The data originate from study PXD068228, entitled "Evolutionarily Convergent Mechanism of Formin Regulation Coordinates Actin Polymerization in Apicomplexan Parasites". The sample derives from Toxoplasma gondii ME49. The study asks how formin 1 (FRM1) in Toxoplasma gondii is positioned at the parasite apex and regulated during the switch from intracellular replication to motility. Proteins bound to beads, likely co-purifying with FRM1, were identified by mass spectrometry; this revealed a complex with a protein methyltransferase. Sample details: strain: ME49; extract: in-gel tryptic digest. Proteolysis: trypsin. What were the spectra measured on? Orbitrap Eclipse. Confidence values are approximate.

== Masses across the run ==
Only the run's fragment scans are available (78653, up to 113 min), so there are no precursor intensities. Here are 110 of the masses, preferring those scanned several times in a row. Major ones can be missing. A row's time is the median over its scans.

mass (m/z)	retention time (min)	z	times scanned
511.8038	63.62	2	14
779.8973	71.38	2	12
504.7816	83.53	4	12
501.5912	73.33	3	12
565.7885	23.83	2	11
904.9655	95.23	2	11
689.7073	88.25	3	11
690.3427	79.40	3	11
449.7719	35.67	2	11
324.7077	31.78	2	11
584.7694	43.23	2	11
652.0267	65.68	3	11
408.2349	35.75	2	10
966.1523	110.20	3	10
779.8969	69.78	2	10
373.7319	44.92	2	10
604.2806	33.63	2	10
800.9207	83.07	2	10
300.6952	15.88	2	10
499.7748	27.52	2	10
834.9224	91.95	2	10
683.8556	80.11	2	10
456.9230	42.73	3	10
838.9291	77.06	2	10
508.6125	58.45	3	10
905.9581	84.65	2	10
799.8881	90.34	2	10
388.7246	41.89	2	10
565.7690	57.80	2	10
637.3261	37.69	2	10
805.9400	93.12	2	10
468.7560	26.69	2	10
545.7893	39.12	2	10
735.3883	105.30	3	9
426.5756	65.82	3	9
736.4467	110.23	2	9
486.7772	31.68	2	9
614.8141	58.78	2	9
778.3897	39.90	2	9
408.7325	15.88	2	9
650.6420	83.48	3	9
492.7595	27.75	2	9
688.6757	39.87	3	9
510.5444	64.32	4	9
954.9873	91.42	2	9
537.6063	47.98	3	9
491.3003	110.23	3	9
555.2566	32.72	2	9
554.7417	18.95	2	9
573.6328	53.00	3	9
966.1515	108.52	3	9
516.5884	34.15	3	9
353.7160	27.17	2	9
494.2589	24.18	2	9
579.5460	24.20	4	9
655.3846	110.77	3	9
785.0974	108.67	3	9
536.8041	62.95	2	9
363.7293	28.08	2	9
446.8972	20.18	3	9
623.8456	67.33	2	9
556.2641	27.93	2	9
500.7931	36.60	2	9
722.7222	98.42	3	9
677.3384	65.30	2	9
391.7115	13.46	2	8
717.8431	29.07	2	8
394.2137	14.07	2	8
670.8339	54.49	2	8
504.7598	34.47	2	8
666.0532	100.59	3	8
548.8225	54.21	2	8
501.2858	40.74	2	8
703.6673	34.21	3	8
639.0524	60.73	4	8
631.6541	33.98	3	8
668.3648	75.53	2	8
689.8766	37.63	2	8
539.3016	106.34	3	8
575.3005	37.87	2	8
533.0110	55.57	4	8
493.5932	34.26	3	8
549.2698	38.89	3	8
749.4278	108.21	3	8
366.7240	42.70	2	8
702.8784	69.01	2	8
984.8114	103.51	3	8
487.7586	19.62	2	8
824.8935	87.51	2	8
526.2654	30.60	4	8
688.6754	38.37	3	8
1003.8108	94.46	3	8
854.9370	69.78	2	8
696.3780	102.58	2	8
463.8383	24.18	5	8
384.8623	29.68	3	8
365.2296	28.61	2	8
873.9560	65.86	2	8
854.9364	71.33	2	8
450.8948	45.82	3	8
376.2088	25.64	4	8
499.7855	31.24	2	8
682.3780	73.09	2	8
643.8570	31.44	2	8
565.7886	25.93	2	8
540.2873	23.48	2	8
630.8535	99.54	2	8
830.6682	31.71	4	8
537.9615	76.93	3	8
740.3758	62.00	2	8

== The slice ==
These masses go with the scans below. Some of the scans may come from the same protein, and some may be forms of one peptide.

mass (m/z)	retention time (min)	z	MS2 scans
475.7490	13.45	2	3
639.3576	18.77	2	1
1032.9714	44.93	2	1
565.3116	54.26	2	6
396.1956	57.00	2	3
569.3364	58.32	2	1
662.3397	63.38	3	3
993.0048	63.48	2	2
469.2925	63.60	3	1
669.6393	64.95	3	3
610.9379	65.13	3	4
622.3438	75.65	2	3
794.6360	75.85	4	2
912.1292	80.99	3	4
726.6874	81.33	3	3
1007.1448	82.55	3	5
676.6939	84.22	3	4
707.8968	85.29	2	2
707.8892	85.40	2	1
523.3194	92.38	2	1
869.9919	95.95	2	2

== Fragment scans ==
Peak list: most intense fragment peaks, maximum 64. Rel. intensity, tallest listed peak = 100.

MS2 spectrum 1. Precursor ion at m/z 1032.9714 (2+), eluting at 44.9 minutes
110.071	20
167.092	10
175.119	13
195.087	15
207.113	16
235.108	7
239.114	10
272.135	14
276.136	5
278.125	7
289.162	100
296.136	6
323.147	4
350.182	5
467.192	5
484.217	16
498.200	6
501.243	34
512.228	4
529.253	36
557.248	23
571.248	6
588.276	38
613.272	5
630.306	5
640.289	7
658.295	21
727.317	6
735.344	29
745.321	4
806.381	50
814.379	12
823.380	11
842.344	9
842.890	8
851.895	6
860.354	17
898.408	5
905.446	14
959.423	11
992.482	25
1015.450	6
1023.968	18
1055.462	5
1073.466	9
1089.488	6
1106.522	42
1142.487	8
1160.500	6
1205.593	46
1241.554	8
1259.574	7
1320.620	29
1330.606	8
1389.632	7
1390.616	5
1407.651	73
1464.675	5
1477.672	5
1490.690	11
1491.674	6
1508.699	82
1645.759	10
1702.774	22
Marked peaks:
175.119,y1 +R
289.162,y2 +N
501.243,y4 +PD
588.276,y5 +S
735.344,y6 +F
806.381,y7 +A
905.446,y8 +V
992.482,y9 +S
1106.522,y10 +N
1205.593,y11 +V
1320.620,y12 +D
1407.651,y13 +S
1508.699,y14 +T
1645.759,y15 +H
823.380,y15++
1702.774,y16 +G
851.895,y16++
235.108,b2 +SF
557.248,b5 +QGH
658.295,b6 +T
745.321,b7 +S
860.354,b8 +D
959.423,b9 +V
1073.466,b10 +N
1160.500,b11 +S
1259.574,b12 +V
1330.606,b13 +A
1477.672,b14 +F
272.135,y2-NH3
484.217,y4-NH3
571.248,y5-NH3
1089.488,y10-NH3
1389.632,y13-H2O
1390.616,y13-NH3
1490.690,y14-H2O
1491.674,y14-NH3
814.379,y15-H2O++
842.890,y16-H2O++
640.289,b6-H2O
727.317,b7-H2O
842.344,b8-H2O
1055.462,b10-H2O
1142.487,b11-H2O
1241.554,b12-H2O
207.113,a2
529.253,a5
1023.968,precursor-H2O++
167.092,internal GH-CO
195.087,internal GH
239.114,internal HT
276.136,internal FQ
278.125,internal GHT-H2O
296.136,internal GHT
323.147,internal QGH
110.071,imm. H
Top hit: SFQGHTSDVNSVAFSPDNR (confidence 99%)
From: Guanine nucleotide-binding protein (TGME49_216880, A0A125YYS0)

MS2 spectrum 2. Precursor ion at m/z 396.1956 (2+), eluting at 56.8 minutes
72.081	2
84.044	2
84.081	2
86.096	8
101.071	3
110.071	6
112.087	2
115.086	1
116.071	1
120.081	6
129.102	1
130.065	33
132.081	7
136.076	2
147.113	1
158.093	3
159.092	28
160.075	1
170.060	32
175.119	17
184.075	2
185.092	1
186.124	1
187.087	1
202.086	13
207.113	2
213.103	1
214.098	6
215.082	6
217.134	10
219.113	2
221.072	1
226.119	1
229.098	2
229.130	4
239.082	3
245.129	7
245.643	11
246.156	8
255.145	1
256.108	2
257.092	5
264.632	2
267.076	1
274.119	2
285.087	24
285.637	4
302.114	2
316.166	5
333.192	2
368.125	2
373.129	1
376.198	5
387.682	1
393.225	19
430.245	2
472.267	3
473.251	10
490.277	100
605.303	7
Marked peaks:
175.119,y1 +R
246.156,y2 +A
333.192,y3 +S
605.303,y6 +NAS
158.093,y1-NH3
229.130,y2-NH3
316.166,y3-NH3
473.251,y5-H2O
387.682,precursor-NH3++
112.087,imm. R-NH3
159.092,imm. W
Top hit: WNASSAR (confidence 65%)
From: Uncharacterized protein (TGME49_234300, S8EWV0), if the peptide is right

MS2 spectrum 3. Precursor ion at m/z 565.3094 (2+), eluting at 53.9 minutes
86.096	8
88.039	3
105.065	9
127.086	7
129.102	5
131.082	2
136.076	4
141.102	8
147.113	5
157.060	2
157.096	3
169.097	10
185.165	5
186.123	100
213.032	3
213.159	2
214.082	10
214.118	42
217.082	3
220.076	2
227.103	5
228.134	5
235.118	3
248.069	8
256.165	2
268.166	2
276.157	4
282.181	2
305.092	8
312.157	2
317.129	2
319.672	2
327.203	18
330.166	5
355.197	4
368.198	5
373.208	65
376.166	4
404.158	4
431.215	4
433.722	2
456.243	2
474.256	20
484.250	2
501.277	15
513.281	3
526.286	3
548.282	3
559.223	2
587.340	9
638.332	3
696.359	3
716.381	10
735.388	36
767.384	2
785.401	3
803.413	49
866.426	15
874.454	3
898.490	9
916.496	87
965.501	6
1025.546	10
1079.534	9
Marked peaks:
147.113,y1 +K
276.157,y2 +E
373.208,y3 +P
474.256,y4 +T
587.340,y5 +I
716.381,y6 +E
803.413,y7 +S
916.496,y8 +L
214.118,b2 +NV
327.203,b3 +L
129.102,y1-H2O
355.197,y3-H2O
456.243,y4-H2O
785.401,y7-H2O
898.490,y8-H2O
965.501,b9-H2O
186.123,a2
185.165,internal VL-CO
213.159,internal VL
217.082,internal SE
227.103,internal PE
312.157,internal LSE-H2O
330.166,internal LSE
431.215,internal SEIT
86.096,imm. L/I
Top hit: NVLSEITPEK (confidence 99%)
From: Guanine nucleotide-binding protein (TGME49_216880, A0A125YYS0)

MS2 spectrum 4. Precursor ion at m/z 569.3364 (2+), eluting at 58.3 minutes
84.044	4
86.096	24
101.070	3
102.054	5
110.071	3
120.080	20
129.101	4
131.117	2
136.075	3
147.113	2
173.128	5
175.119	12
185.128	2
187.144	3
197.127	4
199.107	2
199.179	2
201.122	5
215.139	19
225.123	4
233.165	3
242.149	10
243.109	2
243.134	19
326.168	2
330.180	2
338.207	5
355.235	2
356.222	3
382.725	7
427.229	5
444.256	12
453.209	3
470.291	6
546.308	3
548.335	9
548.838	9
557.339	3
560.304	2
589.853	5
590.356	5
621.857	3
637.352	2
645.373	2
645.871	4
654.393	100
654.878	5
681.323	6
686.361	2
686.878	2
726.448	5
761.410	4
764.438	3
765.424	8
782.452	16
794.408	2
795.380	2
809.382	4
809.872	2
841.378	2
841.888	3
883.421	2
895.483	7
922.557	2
Marked peaks:
175.119,y1 +R
444.256,y4 +PTA
557.339,y5 +L
654.393,y6 +P
782.452,y7 +Q
243.134,b2 +EL
356.222,b3 +L
330.180,y3-NH3
427.229,y4-NH3
764.438,y7-H2O
765.424,y7-NH3
382.725,y7-H2O++
225.123,b2-H2O
338.207,b3-H2O
102.054,a1
215.139,a2
199.107,internal PT
242.149,internal LQ
355.235,internal LLQ
84.044,imm. E-H2O
86.096,imm. L/I
101.070,imm. Q
Top hit: ELLQPLPTAR (confidence 99%)
From: Trs120/TRAPPC9 first Ig-like domain-containing protein (TGME49_268330, S8GIF5)

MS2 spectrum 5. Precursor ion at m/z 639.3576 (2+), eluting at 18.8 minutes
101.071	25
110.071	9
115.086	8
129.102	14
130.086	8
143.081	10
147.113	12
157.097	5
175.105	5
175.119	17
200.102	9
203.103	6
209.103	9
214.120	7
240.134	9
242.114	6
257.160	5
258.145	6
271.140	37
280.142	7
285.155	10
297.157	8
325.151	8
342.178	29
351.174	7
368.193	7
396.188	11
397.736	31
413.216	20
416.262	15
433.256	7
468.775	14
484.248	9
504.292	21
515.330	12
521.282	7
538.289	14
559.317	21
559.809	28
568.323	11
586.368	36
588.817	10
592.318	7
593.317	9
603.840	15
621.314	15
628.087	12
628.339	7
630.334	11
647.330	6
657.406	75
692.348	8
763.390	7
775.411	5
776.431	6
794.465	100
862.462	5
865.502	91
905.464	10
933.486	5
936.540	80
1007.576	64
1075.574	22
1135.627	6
Marked peaks:
175.119,y1 +R
416.262,y4 +AAV
515.330,y5 +V
586.368,y6 +A
657.406,y7 +A
794.465,y8 +H
397.736,y8++
865.502,y9 +A
433.256,y9++
936.540,y10 +A
468.775,y10++
1007.576,y11 +A
504.292,y11++
1135.627,y12 +Q
568.323,y12++
603.840,y13++ +A
143.081,b2 +AA
271.140,b3 +Q
342.178,b4 +A
413.216,b5 +A
484.248,b6 +A
621.314,b7 +H
692.348,b8 +A
763.390,b9 +A
862.462,b10 +V
933.486,b11 +A
257.160,y2-NH3
559.809,y12-NH3++
325.151,b4-NH3
396.188,b5-NH3
115.086,a2
593.317,a7
200.102,internal AQ
209.103,internal AH
214.120,internal AAA
280.142,internal AAH
101.071,imm. Q
110.071,imm. H
Top hit: AAQAAAHAAVAAVR (confidence 99%)
From: Trs120/TRAPPC9 first Ig-like domain-containing protein (TGME49_268330, S8GIF5)

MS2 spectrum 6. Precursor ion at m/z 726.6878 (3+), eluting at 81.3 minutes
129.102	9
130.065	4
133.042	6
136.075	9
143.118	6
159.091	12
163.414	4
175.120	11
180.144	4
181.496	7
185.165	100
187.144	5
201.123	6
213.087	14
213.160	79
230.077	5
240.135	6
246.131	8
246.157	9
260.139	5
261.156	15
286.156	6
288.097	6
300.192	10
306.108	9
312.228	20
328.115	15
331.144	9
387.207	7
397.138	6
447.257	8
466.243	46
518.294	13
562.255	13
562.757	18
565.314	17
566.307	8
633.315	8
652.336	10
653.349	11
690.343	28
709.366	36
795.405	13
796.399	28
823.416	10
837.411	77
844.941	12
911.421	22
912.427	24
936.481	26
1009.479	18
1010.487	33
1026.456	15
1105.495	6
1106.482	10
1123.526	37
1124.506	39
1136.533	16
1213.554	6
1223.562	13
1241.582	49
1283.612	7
Marked peaks:
175.120,y1 +R
246.157,y2 +A
466.243,y4 +GY
565.314,y5 +V
652.336,y6 +S
709.366,y7 +G
796.399,y8 +S
911.421,y9 +D
1026.456,y10 +D
562.255,y11++ +P
213.160,b2 +VI
312.228,b3 +V
1105.495,y11-H2O
1106.482,y11-NH3
185.165,a2
213.087,internal PD
230.077,internal ND
286.156,internal VW
328.115,internal PDD
387.207,internal VWT
136.075,imm. Y
159.091,imm. W
562.757,y11++ isotope
912.427,y9 isotope
Top hit: VIVWTLNDNPDDSGSVGYAR (confidence 99%)
From: Guanine nucleotide-binding protein (TGME49_216880, A0A125YYS0)

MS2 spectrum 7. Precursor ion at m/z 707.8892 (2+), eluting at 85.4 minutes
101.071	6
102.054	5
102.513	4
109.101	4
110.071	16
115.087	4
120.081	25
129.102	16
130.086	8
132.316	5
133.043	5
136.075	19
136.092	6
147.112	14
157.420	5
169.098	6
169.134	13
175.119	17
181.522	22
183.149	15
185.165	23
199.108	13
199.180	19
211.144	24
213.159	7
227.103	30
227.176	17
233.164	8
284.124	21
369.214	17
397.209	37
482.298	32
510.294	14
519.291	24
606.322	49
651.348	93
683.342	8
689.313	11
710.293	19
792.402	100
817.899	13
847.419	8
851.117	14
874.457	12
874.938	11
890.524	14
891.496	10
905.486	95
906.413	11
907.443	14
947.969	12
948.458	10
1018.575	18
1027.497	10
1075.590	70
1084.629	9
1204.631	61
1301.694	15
Marked peaks:
175.119,y1 +R
519.291,y5
606.322,y6 +S
792.402,y7 +W
905.486,y8 +L
1018.575,y9 +L
1075.590,y10 +G
1204.631,y11 +E
1301.694,y12 +P
651.348,y12++
211.144,b2 +LP
397.209,b4 +EG
510.294,b5 +L
183.149,a2
369.214,a4
482.298,a5
199.108,internal PE-CO
199.180,internal LL-CO
227.103,internal PE
227.176,internal LL
284.124,internal PEG
102.054,imm. E
Top hit: LPEGLLWSGSLSR (confidence 99%)
From: Trs120/TRAPPC9 first Ig-like domain-containing protein (TGME49_268330, S8GIF5)

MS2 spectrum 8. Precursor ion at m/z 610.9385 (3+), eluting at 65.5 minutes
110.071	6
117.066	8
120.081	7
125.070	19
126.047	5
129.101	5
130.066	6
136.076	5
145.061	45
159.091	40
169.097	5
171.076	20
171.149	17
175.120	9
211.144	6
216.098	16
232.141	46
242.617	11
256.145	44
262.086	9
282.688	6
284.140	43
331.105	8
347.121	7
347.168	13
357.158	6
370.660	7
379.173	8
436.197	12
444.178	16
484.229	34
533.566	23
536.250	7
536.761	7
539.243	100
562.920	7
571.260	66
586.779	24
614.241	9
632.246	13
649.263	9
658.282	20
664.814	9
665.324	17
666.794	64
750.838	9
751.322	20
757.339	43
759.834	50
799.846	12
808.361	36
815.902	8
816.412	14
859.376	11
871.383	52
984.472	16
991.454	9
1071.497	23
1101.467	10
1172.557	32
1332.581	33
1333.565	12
Marked peaks:
175.120,y1 +R
232.141,y2 +G
347.168,y3 +D
484.229,y4 +H
242.617,y4++
571.260,y5 +S
757.339,y6 +W
379.173,y6++
871.383,y7 +N
436.197,y7++
984.472,y8 +L
1071.497,y9 +S
536.250,y9++
1172.557,y10 +T
586.779,y10++
1332.581,y11 +C(cam)
666.794,y11++
759.834,y12++ +W
808.361,y13++ +P
539.243,y13+++
562.920,y14+++ +A
145.061,b2 +SG
216.098,b3 +A
370.660,y6-NH3++
658.282,y11-NH3++
751.322,y12-NH3++
799.846,y13-NH3++
117.066,a2
169.097,internal AP
256.145,internal PW-CO
262.086,internal C(cam)T
284.140,internal PW
347.121,internal WC(cam)
110.071,imm. H
159.091,imm. W
Top hit: SGAPWC(cam)TSLNWSHDGR (confidence 99%)
From: Guanine nucleotide-binding protein (TGME49_216880, A0A125YYS0)

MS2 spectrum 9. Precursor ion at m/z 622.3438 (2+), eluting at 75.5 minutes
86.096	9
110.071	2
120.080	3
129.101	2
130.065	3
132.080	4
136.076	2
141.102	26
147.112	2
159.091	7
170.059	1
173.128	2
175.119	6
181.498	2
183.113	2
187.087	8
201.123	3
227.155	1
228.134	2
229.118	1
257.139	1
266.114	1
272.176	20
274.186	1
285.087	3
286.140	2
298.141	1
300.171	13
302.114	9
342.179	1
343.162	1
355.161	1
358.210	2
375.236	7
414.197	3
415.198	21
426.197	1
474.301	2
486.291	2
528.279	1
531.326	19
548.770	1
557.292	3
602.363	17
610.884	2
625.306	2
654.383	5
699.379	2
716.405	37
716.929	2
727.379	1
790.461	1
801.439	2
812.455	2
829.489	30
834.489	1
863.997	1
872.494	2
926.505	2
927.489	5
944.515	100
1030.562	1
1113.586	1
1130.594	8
Marked peaks:
175.119,y1 +R
274.186,y2 +V
375.236,y3 +T
474.301,y4 +V
531.326,y5 +G
602.363,y6 +A
716.405,y7 +N
829.489,y8 +L
944.515,y9 +D
1130.594,y10 +W
300.171,b2 +LW
415.198,b3 +D
528.279,b4 +L
358.210,y3-NH3
699.379,y7-NH3
812.455,y8-NH3
926.505,y9-H2O
927.489,y9-NH3
557.292,y10-NH3++
272.176,a2
173.128,internal VT-CO
183.113,internal VT-H2O
201.123,internal VT
228.134,internal LN
229.118,internal DL
302.114,internal WD
342.179,internal NAGV
343.162,internal DLN
414.197,internal DLNA
86.096,imm. L/I
159.091,imm. W
Top hit: LWDLNAGVTVR (confidence 99%)
From: Guanine nucleotide-binding protein (TGME49_216880, A0A125YYS0)

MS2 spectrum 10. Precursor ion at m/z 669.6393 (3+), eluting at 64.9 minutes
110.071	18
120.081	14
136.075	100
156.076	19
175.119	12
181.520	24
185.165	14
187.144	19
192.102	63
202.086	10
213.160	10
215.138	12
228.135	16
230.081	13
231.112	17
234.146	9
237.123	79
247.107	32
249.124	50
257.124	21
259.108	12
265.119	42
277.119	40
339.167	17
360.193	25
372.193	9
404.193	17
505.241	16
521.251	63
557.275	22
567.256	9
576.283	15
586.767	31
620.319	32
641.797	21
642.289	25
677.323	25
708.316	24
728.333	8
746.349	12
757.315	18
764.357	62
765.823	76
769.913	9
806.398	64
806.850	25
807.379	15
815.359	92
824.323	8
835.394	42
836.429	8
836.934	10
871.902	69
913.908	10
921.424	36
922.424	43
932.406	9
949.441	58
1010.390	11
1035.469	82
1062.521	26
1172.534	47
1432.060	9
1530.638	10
Marked peaks:
175.119,y1 +R
521.251,y4 +SC(cam)V
620.319,y5 +V
806.398,y6 +W
921.424,y7 +D
1035.469,y8 +N
1172.534,y9 +H
586.767,y9++
708.316,y11++ +DQ
1530.638,y12 +D
765.823,y12++
815.359,y13++ +V
871.902,y14++ +I
922.424,y15++ +T
265.119,b2 +YT
641.797,y10-H2O++
642.289,y10-NH3++
757.315,y12-NH3++
806.850,y13-NH3++
913.908,y15-NH3++
247.107,b2-H2O
360.193,b3-H2O
237.123,a2
185.165,internal IV-CO
187.144,internal TI-CO
213.160,internal IV
215.138,internal TI
110.071,imm. H
136.075,imm. Y
Top hit: YTIVDDQHNDWVSC(cam)VR (confidence 99%)
From: Guanine nucleotide-binding protein (TGME49_216880, A0A125YYS0)

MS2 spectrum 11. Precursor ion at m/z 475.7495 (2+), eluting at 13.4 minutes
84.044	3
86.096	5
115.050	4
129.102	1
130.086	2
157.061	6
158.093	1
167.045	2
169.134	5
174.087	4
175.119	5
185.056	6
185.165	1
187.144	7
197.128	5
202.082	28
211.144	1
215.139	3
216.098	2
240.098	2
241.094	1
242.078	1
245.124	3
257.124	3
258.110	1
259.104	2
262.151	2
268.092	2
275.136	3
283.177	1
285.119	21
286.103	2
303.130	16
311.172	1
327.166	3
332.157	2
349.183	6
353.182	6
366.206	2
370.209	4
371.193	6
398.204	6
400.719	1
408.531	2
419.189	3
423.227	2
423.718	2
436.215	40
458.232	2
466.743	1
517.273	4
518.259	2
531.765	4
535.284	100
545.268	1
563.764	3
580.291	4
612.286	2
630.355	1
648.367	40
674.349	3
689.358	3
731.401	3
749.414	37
Marked peaks:
175.119,y1 +R
262.151,y2 +S
349.183,y3 +S
436.215,y4 +S
535.284,y5 +V
648.367,y6 +I
749.414,y7 +T
202.082,b2 +SN
303.130,b3 +T
158.093,y1-NH3
245.124,y2-NH3
332.157,y3-NH3
419.189,y4-NH3
517.273,y5-H2O
518.259,y5-NH3
630.355,y6-H2O
731.401,y7-H2O
366.206,y7-H2O++
423.227,y8-H2O++
423.718,y8-NH3++
185.056,b2-NH3
285.119,b3-H2O
286.103,b3-NH3
398.204,b4-H2O
174.087,a2
275.136,a3
466.743,precursor-H2O++
187.144,internal TI-CO
197.128,internal TI-H2O
215.139,internal TI
216.098,internal NT
86.096,imm. L/I
Top hit: SNTIVSSSR (confidence 99%)
From: Guanine nucleotide-binding protein (TGME49_216880, A0A125YYS0)

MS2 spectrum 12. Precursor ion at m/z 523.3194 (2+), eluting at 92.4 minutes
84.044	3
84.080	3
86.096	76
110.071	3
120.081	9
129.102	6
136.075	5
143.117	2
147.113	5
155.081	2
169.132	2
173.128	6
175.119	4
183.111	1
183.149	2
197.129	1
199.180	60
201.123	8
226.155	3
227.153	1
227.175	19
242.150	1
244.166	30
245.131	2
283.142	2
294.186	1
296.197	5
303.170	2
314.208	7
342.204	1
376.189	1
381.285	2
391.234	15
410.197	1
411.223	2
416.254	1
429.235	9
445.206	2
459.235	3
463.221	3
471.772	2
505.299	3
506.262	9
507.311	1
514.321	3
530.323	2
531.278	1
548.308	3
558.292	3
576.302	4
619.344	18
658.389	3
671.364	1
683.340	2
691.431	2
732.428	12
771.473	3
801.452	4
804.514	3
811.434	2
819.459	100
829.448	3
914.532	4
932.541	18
Marked peaks:
147.113,y1 +K
244.166,y2 +P
391.234,y3 +F
506.262,y4 +D
619.344,y5 +L
732.428,y6 +L
819.459,y7 +S
932.541,y8 +L
227.175,b2 +LL
314.208,b3 +S
129.102,y1-H2O
226.155,y2-H2O
801.452,y7-H2O
914.532,y8-H2O
296.197,b3-H2O
199.180,a2
173.128,internal LS-CO
183.111,internal LS-H2O
201.123,internal LS
245.131,internal FP
342.204,internal LLD
376.189,internal LDF
429.235,internal SLLD
84.080,imm. K-NH3
86.096,imm. L/I
120.081,imm. F
Top hit: LLSLLDFPK (confidence 99%)
From: Trs120/TRAPPC9 first Ig-like domain-containing protein (TGME49_268330, S8GIF5)

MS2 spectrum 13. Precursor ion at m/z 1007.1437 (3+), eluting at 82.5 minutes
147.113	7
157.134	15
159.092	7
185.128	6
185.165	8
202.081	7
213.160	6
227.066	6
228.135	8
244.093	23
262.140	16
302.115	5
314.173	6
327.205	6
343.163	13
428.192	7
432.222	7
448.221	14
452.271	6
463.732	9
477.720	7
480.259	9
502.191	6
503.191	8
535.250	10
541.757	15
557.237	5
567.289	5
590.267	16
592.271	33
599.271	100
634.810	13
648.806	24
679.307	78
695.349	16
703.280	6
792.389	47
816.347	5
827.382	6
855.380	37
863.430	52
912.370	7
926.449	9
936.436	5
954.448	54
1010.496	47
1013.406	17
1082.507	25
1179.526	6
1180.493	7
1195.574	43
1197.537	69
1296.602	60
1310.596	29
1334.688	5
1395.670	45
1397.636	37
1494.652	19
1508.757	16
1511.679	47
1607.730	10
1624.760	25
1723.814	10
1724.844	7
Marked peaks:
147.113,y1 +K
262.140,y2 +D
448.221,y3 +W
535.250,y4 +S
592.271,y5 +G
679.307,y6 +S
792.389,y7 +L
863.430,y8 +A
432.222,y8++
1010.496,y9 +F
1195.574,y11 +GQ
1310.596,y12 +D
1397.636,y13 +S
1511.679,y14 +N
1624.760,y15 +I
1723.814,y16 +V
185.128,b2 +AL
480.259,b5 +TGH
567.289,b6 +S
695.349,b7 +Q
855.380,b8 +C(cam)
428.192,b8++
954.448,b9 +V
1082.507,b10 +Q
541.757,b10++
1197.537,b11 +D
599.271,b11++
1296.602,b12 +V
648.806,b12++
1395.670,b13 +V
1508.757,b14 +I
1494.652,y14-NH3
1607.730,y15-NH3
936.436,b9-H2O
1179.526,b11-H2O
1180.493,b11-NH3
590.267,b11-H2O++
157.134,a2
827.382,a8
926.449,a9
185.165,internal VI-CO
202.081,internal NS
213.160,internal VI
228.135,internal VQ
244.093,internal QD
302.115,internal WD
314.173,internal DVV
327.205,internal VIN
343.163,internal VQD
503.191,internal C(cam)VQD
159.092,imm. W
Top hit: ALTGHSQC(cam)VQDVVINSDGQFALSGSWDK (confidence 99%)
From: Guanine nucleotide-binding protein (TGME49_216880, A0A125YYS0)

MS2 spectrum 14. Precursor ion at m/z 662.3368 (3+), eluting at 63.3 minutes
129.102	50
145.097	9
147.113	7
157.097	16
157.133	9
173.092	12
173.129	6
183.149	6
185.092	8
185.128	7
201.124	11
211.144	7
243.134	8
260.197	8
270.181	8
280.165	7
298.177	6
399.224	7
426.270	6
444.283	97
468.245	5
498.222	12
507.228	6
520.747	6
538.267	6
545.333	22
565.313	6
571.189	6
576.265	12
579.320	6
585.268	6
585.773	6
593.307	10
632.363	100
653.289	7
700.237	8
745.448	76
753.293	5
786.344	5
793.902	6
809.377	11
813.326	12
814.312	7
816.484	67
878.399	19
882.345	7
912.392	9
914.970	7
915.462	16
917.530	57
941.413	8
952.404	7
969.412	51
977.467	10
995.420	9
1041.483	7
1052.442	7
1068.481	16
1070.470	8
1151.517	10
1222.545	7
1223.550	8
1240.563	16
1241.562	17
Marked peaks:
147.113,y1 +K
260.197,y2 +L
444.283,y4 +PS
545.333,y5 +T
632.363,y6 +S
745.448,y7 +I
816.484,y8 +A
917.530,y9 +T
793.902,y15++
914.970,y17++ +LE
157.097,b2 +GV
270.181,b3 +L
399.224,b4 +E
593.307,b6 +GH
809.377,b8 +TD
969.412,b9 +C(cam)
1068.481,b10 +V
585.268,b11++ +T
1240.563,b12 +A
426.270,y4-H2O
1151.517,b11-H2O
576.265,b11-H2O++
1222.545,b12-H2O
129.102,a2
565.313,a6
941.413,a9
145.097,internal TA-CO
157.133,internal AI-CO
173.092,internal TA
173.129,internal VT-CO
185.092,internal PS
185.128,internal AI
201.124,internal VT
243.134,internal LE
280.165,internal PSL-H2O
298.177,internal PSL
585.773,b11++ isotope
1223.550,b12-H2O isotope
1241.562,b12 isotope
Top hit: GVLEGHTDC(cam)VTAISTPSLK (confidence 99%)
From: Guanine nucleotide-binding protein (TGME49_216880, A0A125YYS0)

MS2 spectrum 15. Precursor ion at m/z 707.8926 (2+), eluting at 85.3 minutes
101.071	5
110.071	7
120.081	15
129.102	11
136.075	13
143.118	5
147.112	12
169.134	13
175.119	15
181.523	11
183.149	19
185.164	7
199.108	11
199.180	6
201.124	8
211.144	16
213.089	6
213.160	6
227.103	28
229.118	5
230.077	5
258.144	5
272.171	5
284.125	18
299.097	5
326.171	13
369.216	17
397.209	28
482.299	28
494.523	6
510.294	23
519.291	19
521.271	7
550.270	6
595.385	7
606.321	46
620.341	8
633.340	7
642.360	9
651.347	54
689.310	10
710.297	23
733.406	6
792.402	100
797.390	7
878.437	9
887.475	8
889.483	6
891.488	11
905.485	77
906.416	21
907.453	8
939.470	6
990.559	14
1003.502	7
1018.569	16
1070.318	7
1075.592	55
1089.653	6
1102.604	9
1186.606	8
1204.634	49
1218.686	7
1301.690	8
The same precursor as scan 7 and at about the same time. The peaks in common include that scan's y6, y7, y8, y9, y10, y11, y12 and y12++.
Marked peaks:
175.119,y1 +R
519.291,y5
606.321,y6 +S
792.402,y7 +W
905.485,y8 +L
1018.569,y9 +L
1075.592,y10 +G
1204.634,y11 +E
1301.690,y12 +P
651.347,y12++
211.144,b2 +LP
397.209,b4 +EG
510.294,b5 +L
887.475,y8-H2O
183.149,a2
369.216,a4
482.299,a5
199.108,internal PE-CO
201.124,internal SL
227.103,internal PE
258.144,internal GSL
284.125,internal PEG
Top hit: LPEGLLWSGSLSR (confidence 90%)
From: Trs120/TRAPPC9 first Ig-like domain-containing protein (TGME49_268330, S8GIF5)

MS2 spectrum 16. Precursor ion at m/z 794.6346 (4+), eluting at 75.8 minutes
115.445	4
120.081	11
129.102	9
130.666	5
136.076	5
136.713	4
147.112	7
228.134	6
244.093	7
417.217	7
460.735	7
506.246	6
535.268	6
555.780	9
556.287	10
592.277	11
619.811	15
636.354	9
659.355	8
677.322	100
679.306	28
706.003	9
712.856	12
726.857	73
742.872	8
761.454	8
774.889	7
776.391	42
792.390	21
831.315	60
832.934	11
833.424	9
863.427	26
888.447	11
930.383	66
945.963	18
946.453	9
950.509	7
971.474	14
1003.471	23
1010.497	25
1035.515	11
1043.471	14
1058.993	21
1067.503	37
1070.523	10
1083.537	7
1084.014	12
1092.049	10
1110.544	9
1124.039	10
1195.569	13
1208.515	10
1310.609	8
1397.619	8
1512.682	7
Relative to scan 13, this peptide measures about 156.10 Da heavier. Shared peaks include scan 13's y5, y6, y7, y8, y9, y11, y12 and y13. Moved by the same mass, divided by the ion's charge: scan 13's b5 to 636.354 (b6 here), b8++ to 506.246 (b9++ here), b9 to 1110.544 (b10 here), b10++ to 619.811 (b11++ here), b11++ to 677.322 (b12++ here).
Marked peaks:
147.112,y1 +K
592.277,y5
679.306,y6 +S
792.390,y7 +L
863.427,y8 +A
1010.497,y9 +F
1195.569,y11 +GQ
1310.609,y12 +D
1397.619,y13 +S
636.354,b6
506.246,b9++ +SQC(cam)
1110.544,b10 +V
555.780,b10++
619.811,b11++ +Q
677.322,b12++ +D
726.857,b13++ +V
776.391,b14++ +V
832.934,b15++ +I
1083.537,b20++
129.102,y1-H2O
417.217,b8-H2O++
228.134,internal VQ
244.093,internal QD
120.081,imm. F
Top hit: RALTGHSQC(cam)VQDVVINSDGQFALSGSWDK (confidence 99%)
From: Guanine nucleotide-binding protein (TGME49_216880, A0A125YYS0)

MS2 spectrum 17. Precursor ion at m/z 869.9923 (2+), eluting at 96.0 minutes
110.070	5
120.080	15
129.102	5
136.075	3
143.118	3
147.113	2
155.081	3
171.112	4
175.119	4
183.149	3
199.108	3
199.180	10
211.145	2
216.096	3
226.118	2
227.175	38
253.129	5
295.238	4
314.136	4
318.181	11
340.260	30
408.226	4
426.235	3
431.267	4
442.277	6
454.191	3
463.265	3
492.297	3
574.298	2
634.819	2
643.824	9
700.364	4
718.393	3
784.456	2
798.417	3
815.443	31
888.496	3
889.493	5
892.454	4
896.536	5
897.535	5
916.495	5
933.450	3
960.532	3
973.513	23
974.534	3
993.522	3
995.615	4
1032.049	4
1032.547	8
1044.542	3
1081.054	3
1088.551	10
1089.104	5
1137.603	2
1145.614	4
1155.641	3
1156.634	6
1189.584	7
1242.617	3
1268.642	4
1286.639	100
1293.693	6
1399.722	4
Marked peaks:
175.119,y1 +R
492.297,y4 +VFA
718.393,y6 +PE
815.443,y7 +P
916.495,y8 +T
973.513,y9 +G
1088.551,y10 +D
1189.584,y11 +T
1286.639,y12 +P
643.824,y12++
1399.722,y13 +L
700.364,y13++
227.175,b2 +IL
340.260,b3 +L
798.417,y7-NH3
1268.642,y12-H2O
634.819,y12-H2O++
199.180,a2
183.149,internal LP-CO
199.108,internal PT
211.145,internal LP
314.136,internal PTD
120.080,imm. F
Top hit: ILLLPTDGTPPEVFAR (confidence 99%)
From: Trs120/TRAPPC9 first Ig-like domain-containing protein (TGME49_268330, S8GIF5)
Likely co-fragmented peptide: GLFLIDKEGVLQHC(cam)VINNLPLGR/3 at m/z 869.15, with b2 171.112, b3 318.181, b4 431.267, y4 442.277, y8 896.536

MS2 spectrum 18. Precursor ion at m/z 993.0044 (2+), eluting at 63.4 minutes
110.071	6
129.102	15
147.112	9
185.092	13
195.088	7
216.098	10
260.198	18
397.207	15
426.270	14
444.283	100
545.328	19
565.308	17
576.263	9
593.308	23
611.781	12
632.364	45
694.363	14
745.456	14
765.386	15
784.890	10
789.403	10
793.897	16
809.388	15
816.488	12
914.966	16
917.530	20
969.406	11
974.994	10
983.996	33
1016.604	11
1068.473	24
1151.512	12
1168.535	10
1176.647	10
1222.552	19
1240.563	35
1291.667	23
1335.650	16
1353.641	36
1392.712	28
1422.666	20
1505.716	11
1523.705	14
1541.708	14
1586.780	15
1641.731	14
Same neutral mass as scan 14, at another charge and at about the same time. Recurring here: that scan's y4, y5, y6, y7, y8, y9, y15++ and y17++.
Marked peaks:
147.112,y1 +K
260.198,y2 +L
444.283,y4 +PS
545.328,y5 +T
632.364,y6 +S
745.456,y7 +I
816.488,y8 +A
917.530,y9 +T
1016.604,y10 +V
1176.647,y11 +C(cam)
1291.667,y12 +D
1392.712,y13 +T
765.386,y14++ +H
1586.780,y15 +G
793.897,y15++
914.966,y17++ +LE
593.308,b6
694.363,b7 +T
809.388,b8 +D
969.406,b9 +C(cam)
1068.473,b10 +V
1240.563,b12 +TA
1353.641,b13 +I
1541.708,b15 +ST
426.270,y4-H2O
784.890,y15-H2O++
1151.512,b11-H2O
576.263,b11-H2O++
1222.552,b12-H2O
611.781,b12-H2O++
1335.650,b13-H2O
1422.666,b14-H2O
1523.705,b15-H2O
129.102,a2
565.308,a6
983.996,precursor-H2O++
185.092,internal PS
195.088,internal GH
110.071,imm. H
Top hit: GVLEGHTDC(cam)VTAISTPSLK (confidence 99%)
From: Guanine nucleotide-binding protein (TGME49_216880, A0A125YYS0)

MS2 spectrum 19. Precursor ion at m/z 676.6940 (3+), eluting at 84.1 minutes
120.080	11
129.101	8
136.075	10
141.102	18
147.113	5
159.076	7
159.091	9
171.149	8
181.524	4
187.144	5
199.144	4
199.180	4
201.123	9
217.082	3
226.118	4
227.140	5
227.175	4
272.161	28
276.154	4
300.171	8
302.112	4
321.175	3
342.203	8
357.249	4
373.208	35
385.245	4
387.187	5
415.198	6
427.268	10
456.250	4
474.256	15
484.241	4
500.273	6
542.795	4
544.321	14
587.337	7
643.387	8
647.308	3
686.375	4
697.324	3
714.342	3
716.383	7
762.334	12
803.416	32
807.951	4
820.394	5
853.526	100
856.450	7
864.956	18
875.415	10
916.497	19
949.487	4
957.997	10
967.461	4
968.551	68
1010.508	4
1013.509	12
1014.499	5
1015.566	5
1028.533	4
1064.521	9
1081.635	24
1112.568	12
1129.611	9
Relative to scan 3, the neutral mass is about 898.46 Da heavier. Recurring here: scan 3's y1, y2, y3, y4, y5, y6, y7 and y8. Shifted by that mass: that scan's b2 to 1112.568 (b9 here).
Marked peaks:
147.113,y1 +K
276.154,y2 +E
373.208,y3 +P
474.256,y4 +T
587.337,y5 +I
716.383,y6 +E
803.416,y7 +S
916.497,y8 +L
1015.566,y9 +V
1129.611,y10 +N
686.375,y12++ +NK
864.956,y15++ +DLE
957.997,y16++ +W
300.171,b2 +IW
415.198,b3 +D
1013.509,b8
1112.568,b9 +V
129.101,y1-H2O
456.250,y4-H2O
856.450,y15-NH3++
949.487,y16-NH3++
159.091,imm. W
Top hit: IWDLENKNVLSEITPEK (confidence 99%)
From: Guanine nucleotide-binding protein (TGME49_216880, A0A125YYS0)
Likely co-fragmented peptide: SALIDPLVVNVGR/2 at m/z 676.90, with b2 159.076, b3 272.161, b4 385.245, b5 500.273, y5 544.321, y6 643.387, y8 853.526, y9 968.551, y10 1081.635

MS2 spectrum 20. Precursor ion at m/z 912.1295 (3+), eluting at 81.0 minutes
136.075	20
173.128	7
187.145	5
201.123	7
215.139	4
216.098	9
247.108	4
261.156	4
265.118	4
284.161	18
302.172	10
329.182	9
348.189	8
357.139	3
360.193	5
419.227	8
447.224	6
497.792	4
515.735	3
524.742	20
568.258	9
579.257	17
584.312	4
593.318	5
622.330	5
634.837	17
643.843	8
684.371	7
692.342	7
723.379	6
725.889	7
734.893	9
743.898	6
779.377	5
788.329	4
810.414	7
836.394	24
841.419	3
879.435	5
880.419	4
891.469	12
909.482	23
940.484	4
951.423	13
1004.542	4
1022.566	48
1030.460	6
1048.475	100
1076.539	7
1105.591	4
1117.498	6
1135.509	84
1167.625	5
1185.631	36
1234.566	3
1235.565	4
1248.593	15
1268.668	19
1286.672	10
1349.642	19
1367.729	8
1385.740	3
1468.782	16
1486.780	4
Marked peaks:
261.156,y3 +GGK
348.189,y4 +S
419.227,y5 +A
579.257,y6 +C(cam)
692.342,y7 +L
779.377,y8 +S
836.394,y9 +G
951.423,y10 +D
1048.475,y11 +P
524.742,y11++
1135.509,y12 +S
568.258,y12++
1248.593,y13 +I
1349.642,y14 +T
216.098,b2 +TN
329.182,b3 +L
622.330,b6 +VGH
723.379,b7 +T
810.414,b8 +S
909.482,b9 +V
1022.566,b10 +L
1185.631,b11 +Y
593.318,b11++
1286.672,b12 +T
643.843,b12++
1385.740,b13 +V
743.898,b14++ +T
1030.460,y11-H2O
515.735,y11-H2O++
1117.498,y12-H2O
891.469,b9-H2O
1167.625,b11-H2O
584.312,b11-H2O++
1268.668,b12-H2O
634.837,b12-H2O++
1367.729,b13-H2O
684.371,b13-H2O++
1468.782,b14-H2O
734.893,b14-H2O++
173.128,internal TV-CO
187.145,internal TI-CO
201.123,internal TV
215.139,internal TI
247.108,internal YT-H2O
265.118,internal YT
284.161,internal TVT-H2O
302.172,internal TVT
357.139,internal SPDG
136.075,imm. Y
Top hit: TNLVGHTSVLYTVTISPDGSLC(cam)ASGGK (confidence 99%)
From: Guanine nucleotide-binding protein (TGME49_216880, A0A125YYS0)

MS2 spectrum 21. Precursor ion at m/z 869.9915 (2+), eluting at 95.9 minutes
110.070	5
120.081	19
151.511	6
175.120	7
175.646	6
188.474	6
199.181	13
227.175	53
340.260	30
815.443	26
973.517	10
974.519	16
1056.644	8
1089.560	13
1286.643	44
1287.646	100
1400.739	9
Same precursor as scan 17 and at about the same time. Shared peaks include that scan's b2, b3, y1, y7, y9 and y12.
Marked peaks:
175.120,y1 +R
815.443,y7
973.517,y9 +GT
1286.643,y12 +PTD
227.175,b2 +IL
340.260,b3 +L
199.181,a2
120.081,imm. F
Top hit: ILLLPTDGTPPEVFAR (confidence 90%)
From: Trs120/TRAPPC9 first Ig-like domain-containing protein (TGME49_268330, S8GIF5)

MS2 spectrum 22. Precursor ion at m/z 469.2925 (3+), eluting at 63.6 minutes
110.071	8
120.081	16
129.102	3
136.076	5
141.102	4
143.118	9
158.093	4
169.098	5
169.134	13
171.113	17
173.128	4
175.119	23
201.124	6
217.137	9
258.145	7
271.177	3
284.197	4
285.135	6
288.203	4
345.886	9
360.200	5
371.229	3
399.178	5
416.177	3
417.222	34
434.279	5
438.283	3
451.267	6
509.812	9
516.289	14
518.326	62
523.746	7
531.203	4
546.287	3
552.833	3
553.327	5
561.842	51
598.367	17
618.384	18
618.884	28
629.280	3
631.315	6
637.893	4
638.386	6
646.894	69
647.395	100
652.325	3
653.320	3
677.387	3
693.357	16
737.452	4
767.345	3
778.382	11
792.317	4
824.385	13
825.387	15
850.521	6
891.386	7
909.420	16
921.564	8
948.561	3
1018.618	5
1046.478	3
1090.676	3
Marked peaks:
175.119,y1 +R
288.203,y2 +L
598.367,y6
434.279,y8++ +LR
518.326,y10++ +PA
561.842,y11++ +S
618.384,y12++ +L
646.894,y13++ +G
171.113,b2 +LG
284.197,b3 +L
371.229,b4 +S
158.093,y1-NH3
271.177,y2-NH3
850.521,y8-NH3
921.564,y9-NH3
1018.618,y10-NH3
509.812,y10-NH3++
552.833,y11-H2O++
553.327,y11-NH3++
637.893,y13-H2O++
638.386,y13-NH3++
143.118,a2
141.102,internal PA-CO
169.098,internal PA
173.128,internal LS-CO
201.124,internal LS
258.145,internal GLS
438.283,internal PALR
647.395,y13++ isotope
Top hit: LGLSPALRPGVGLR (confidence 99%)
From: Trs120/TRAPPC9 first Ig-like domain-containing protein (TGME49_268330, S8GIF5)

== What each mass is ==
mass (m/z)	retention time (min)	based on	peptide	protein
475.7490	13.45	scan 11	SNTIVSSSR	Guanine nucleotide-binding protein (A0A125YYS0)
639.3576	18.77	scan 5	AAQAAAHAAVAAVR	Trs120/TRAPPC9 first Ig-like domain-containing protein (S8GIF5)
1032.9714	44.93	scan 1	SFQGHTSDVNSVAFSPDNR	Guanine nucleotide-binding protein (A0A125YYS0)
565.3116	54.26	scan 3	NVLSEITPEK	Guanine nucleotide-binding protein (A0A125YYS0)
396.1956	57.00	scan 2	WNASSAR (uncertain)	Uncharacterized protein (S8EWV0), if the peptide is right
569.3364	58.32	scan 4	ELLQPLPTAR	Trs120/TRAPPC9 first Ig-like domain-containing protein (S8GIF5)
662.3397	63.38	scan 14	GVLEGHTDC(cam)VTAISTPSLK	Guanine nucleotide-binding protein (A0A125YYS0)
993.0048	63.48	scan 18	GVLEGHTDC(cam)VTAISTPSLK	Guanine nucleotide-binding protein (A0A125YYS0)
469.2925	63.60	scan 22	LGLSPALRPGVGLR	Trs120/TRAPPC9 first Ig-like domain-containing protein (S8GIF5)
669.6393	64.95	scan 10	YTIVDDQHNDWVSC(cam)VR	Guanine nucleotide-binding protein (A0A125YYS0)
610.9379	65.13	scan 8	SGAPWC(cam)TSLNWSHDGR	Guanine nucleotide-binding protein (A0A125YYS0)
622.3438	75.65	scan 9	LWDLNAGVTVR	Guanine nucleotide-binding protein (A0A125YYS0)
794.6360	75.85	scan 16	RALTGHSQC(cam)VQDVVINSDGQFALSGSWDK	Guanine nucleotide-binding protein (A0A125YYS0)
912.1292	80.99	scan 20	TNLVGHTSVLYTVTISPDGSLC(cam)ASGGK	Guanine nucleotide-binding protein (A0A125YYS0)
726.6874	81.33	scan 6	VIVWTLNDNPDDSGSVGYAR	Guanine nucleotide-binding protein (A0A125YYS0)
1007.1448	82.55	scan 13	ALTGHSQC(cam)VQDVVINSDGQFALSGSWDK	Guanine nucleotide-binding protein (A0A125YYS0)
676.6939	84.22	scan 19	IWDLENKNVLSEITPEK	Guanine nucleotide-binding protein (A0A125YYS0)
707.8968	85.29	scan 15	LPEGLLWSGSLSR	Trs120/TRAPPC9 first Ig-like domain-containing protein (S8GIF5)
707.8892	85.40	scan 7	LPEGLLWSGSLSR	Trs120/TRAPPC9 first Ig-like domain-containing protein (S8GIF5)
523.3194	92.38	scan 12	LLSLLDFPK	Trs120/TRAPPC9 first Ig-like domain-containing protein (S8GIF5)
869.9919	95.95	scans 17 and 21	ILLLPTDGTPPEVFAR	Trs120/TRAPPC9 first Ig-like domain-containing protein (S8GIF5)

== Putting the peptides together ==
- Scans 1, 3, 6, 8, 9, 10, 11, 13, 14, 16, 18, 19 and 20: 12 peptides of Guanine nucleotide-binding protein (TGME49_216880, A0A125YYS0). These scans cover residues 11-38, 42-90, 94-123, 145-160, 191-217, 263-279 and 283-298 of its 321 residues.
- Scans 4, 5, 7, 12, 15, 17, 21 and 22: 6 peptides of Trs120/TRAPPC9 first Ig-like domain-containing protein (TGME49_268330, S8GIF5). These scans cover residues 18-33, 185-198, 1639-1647, 2370-2383 and 2751-2773 of its 2955 residues.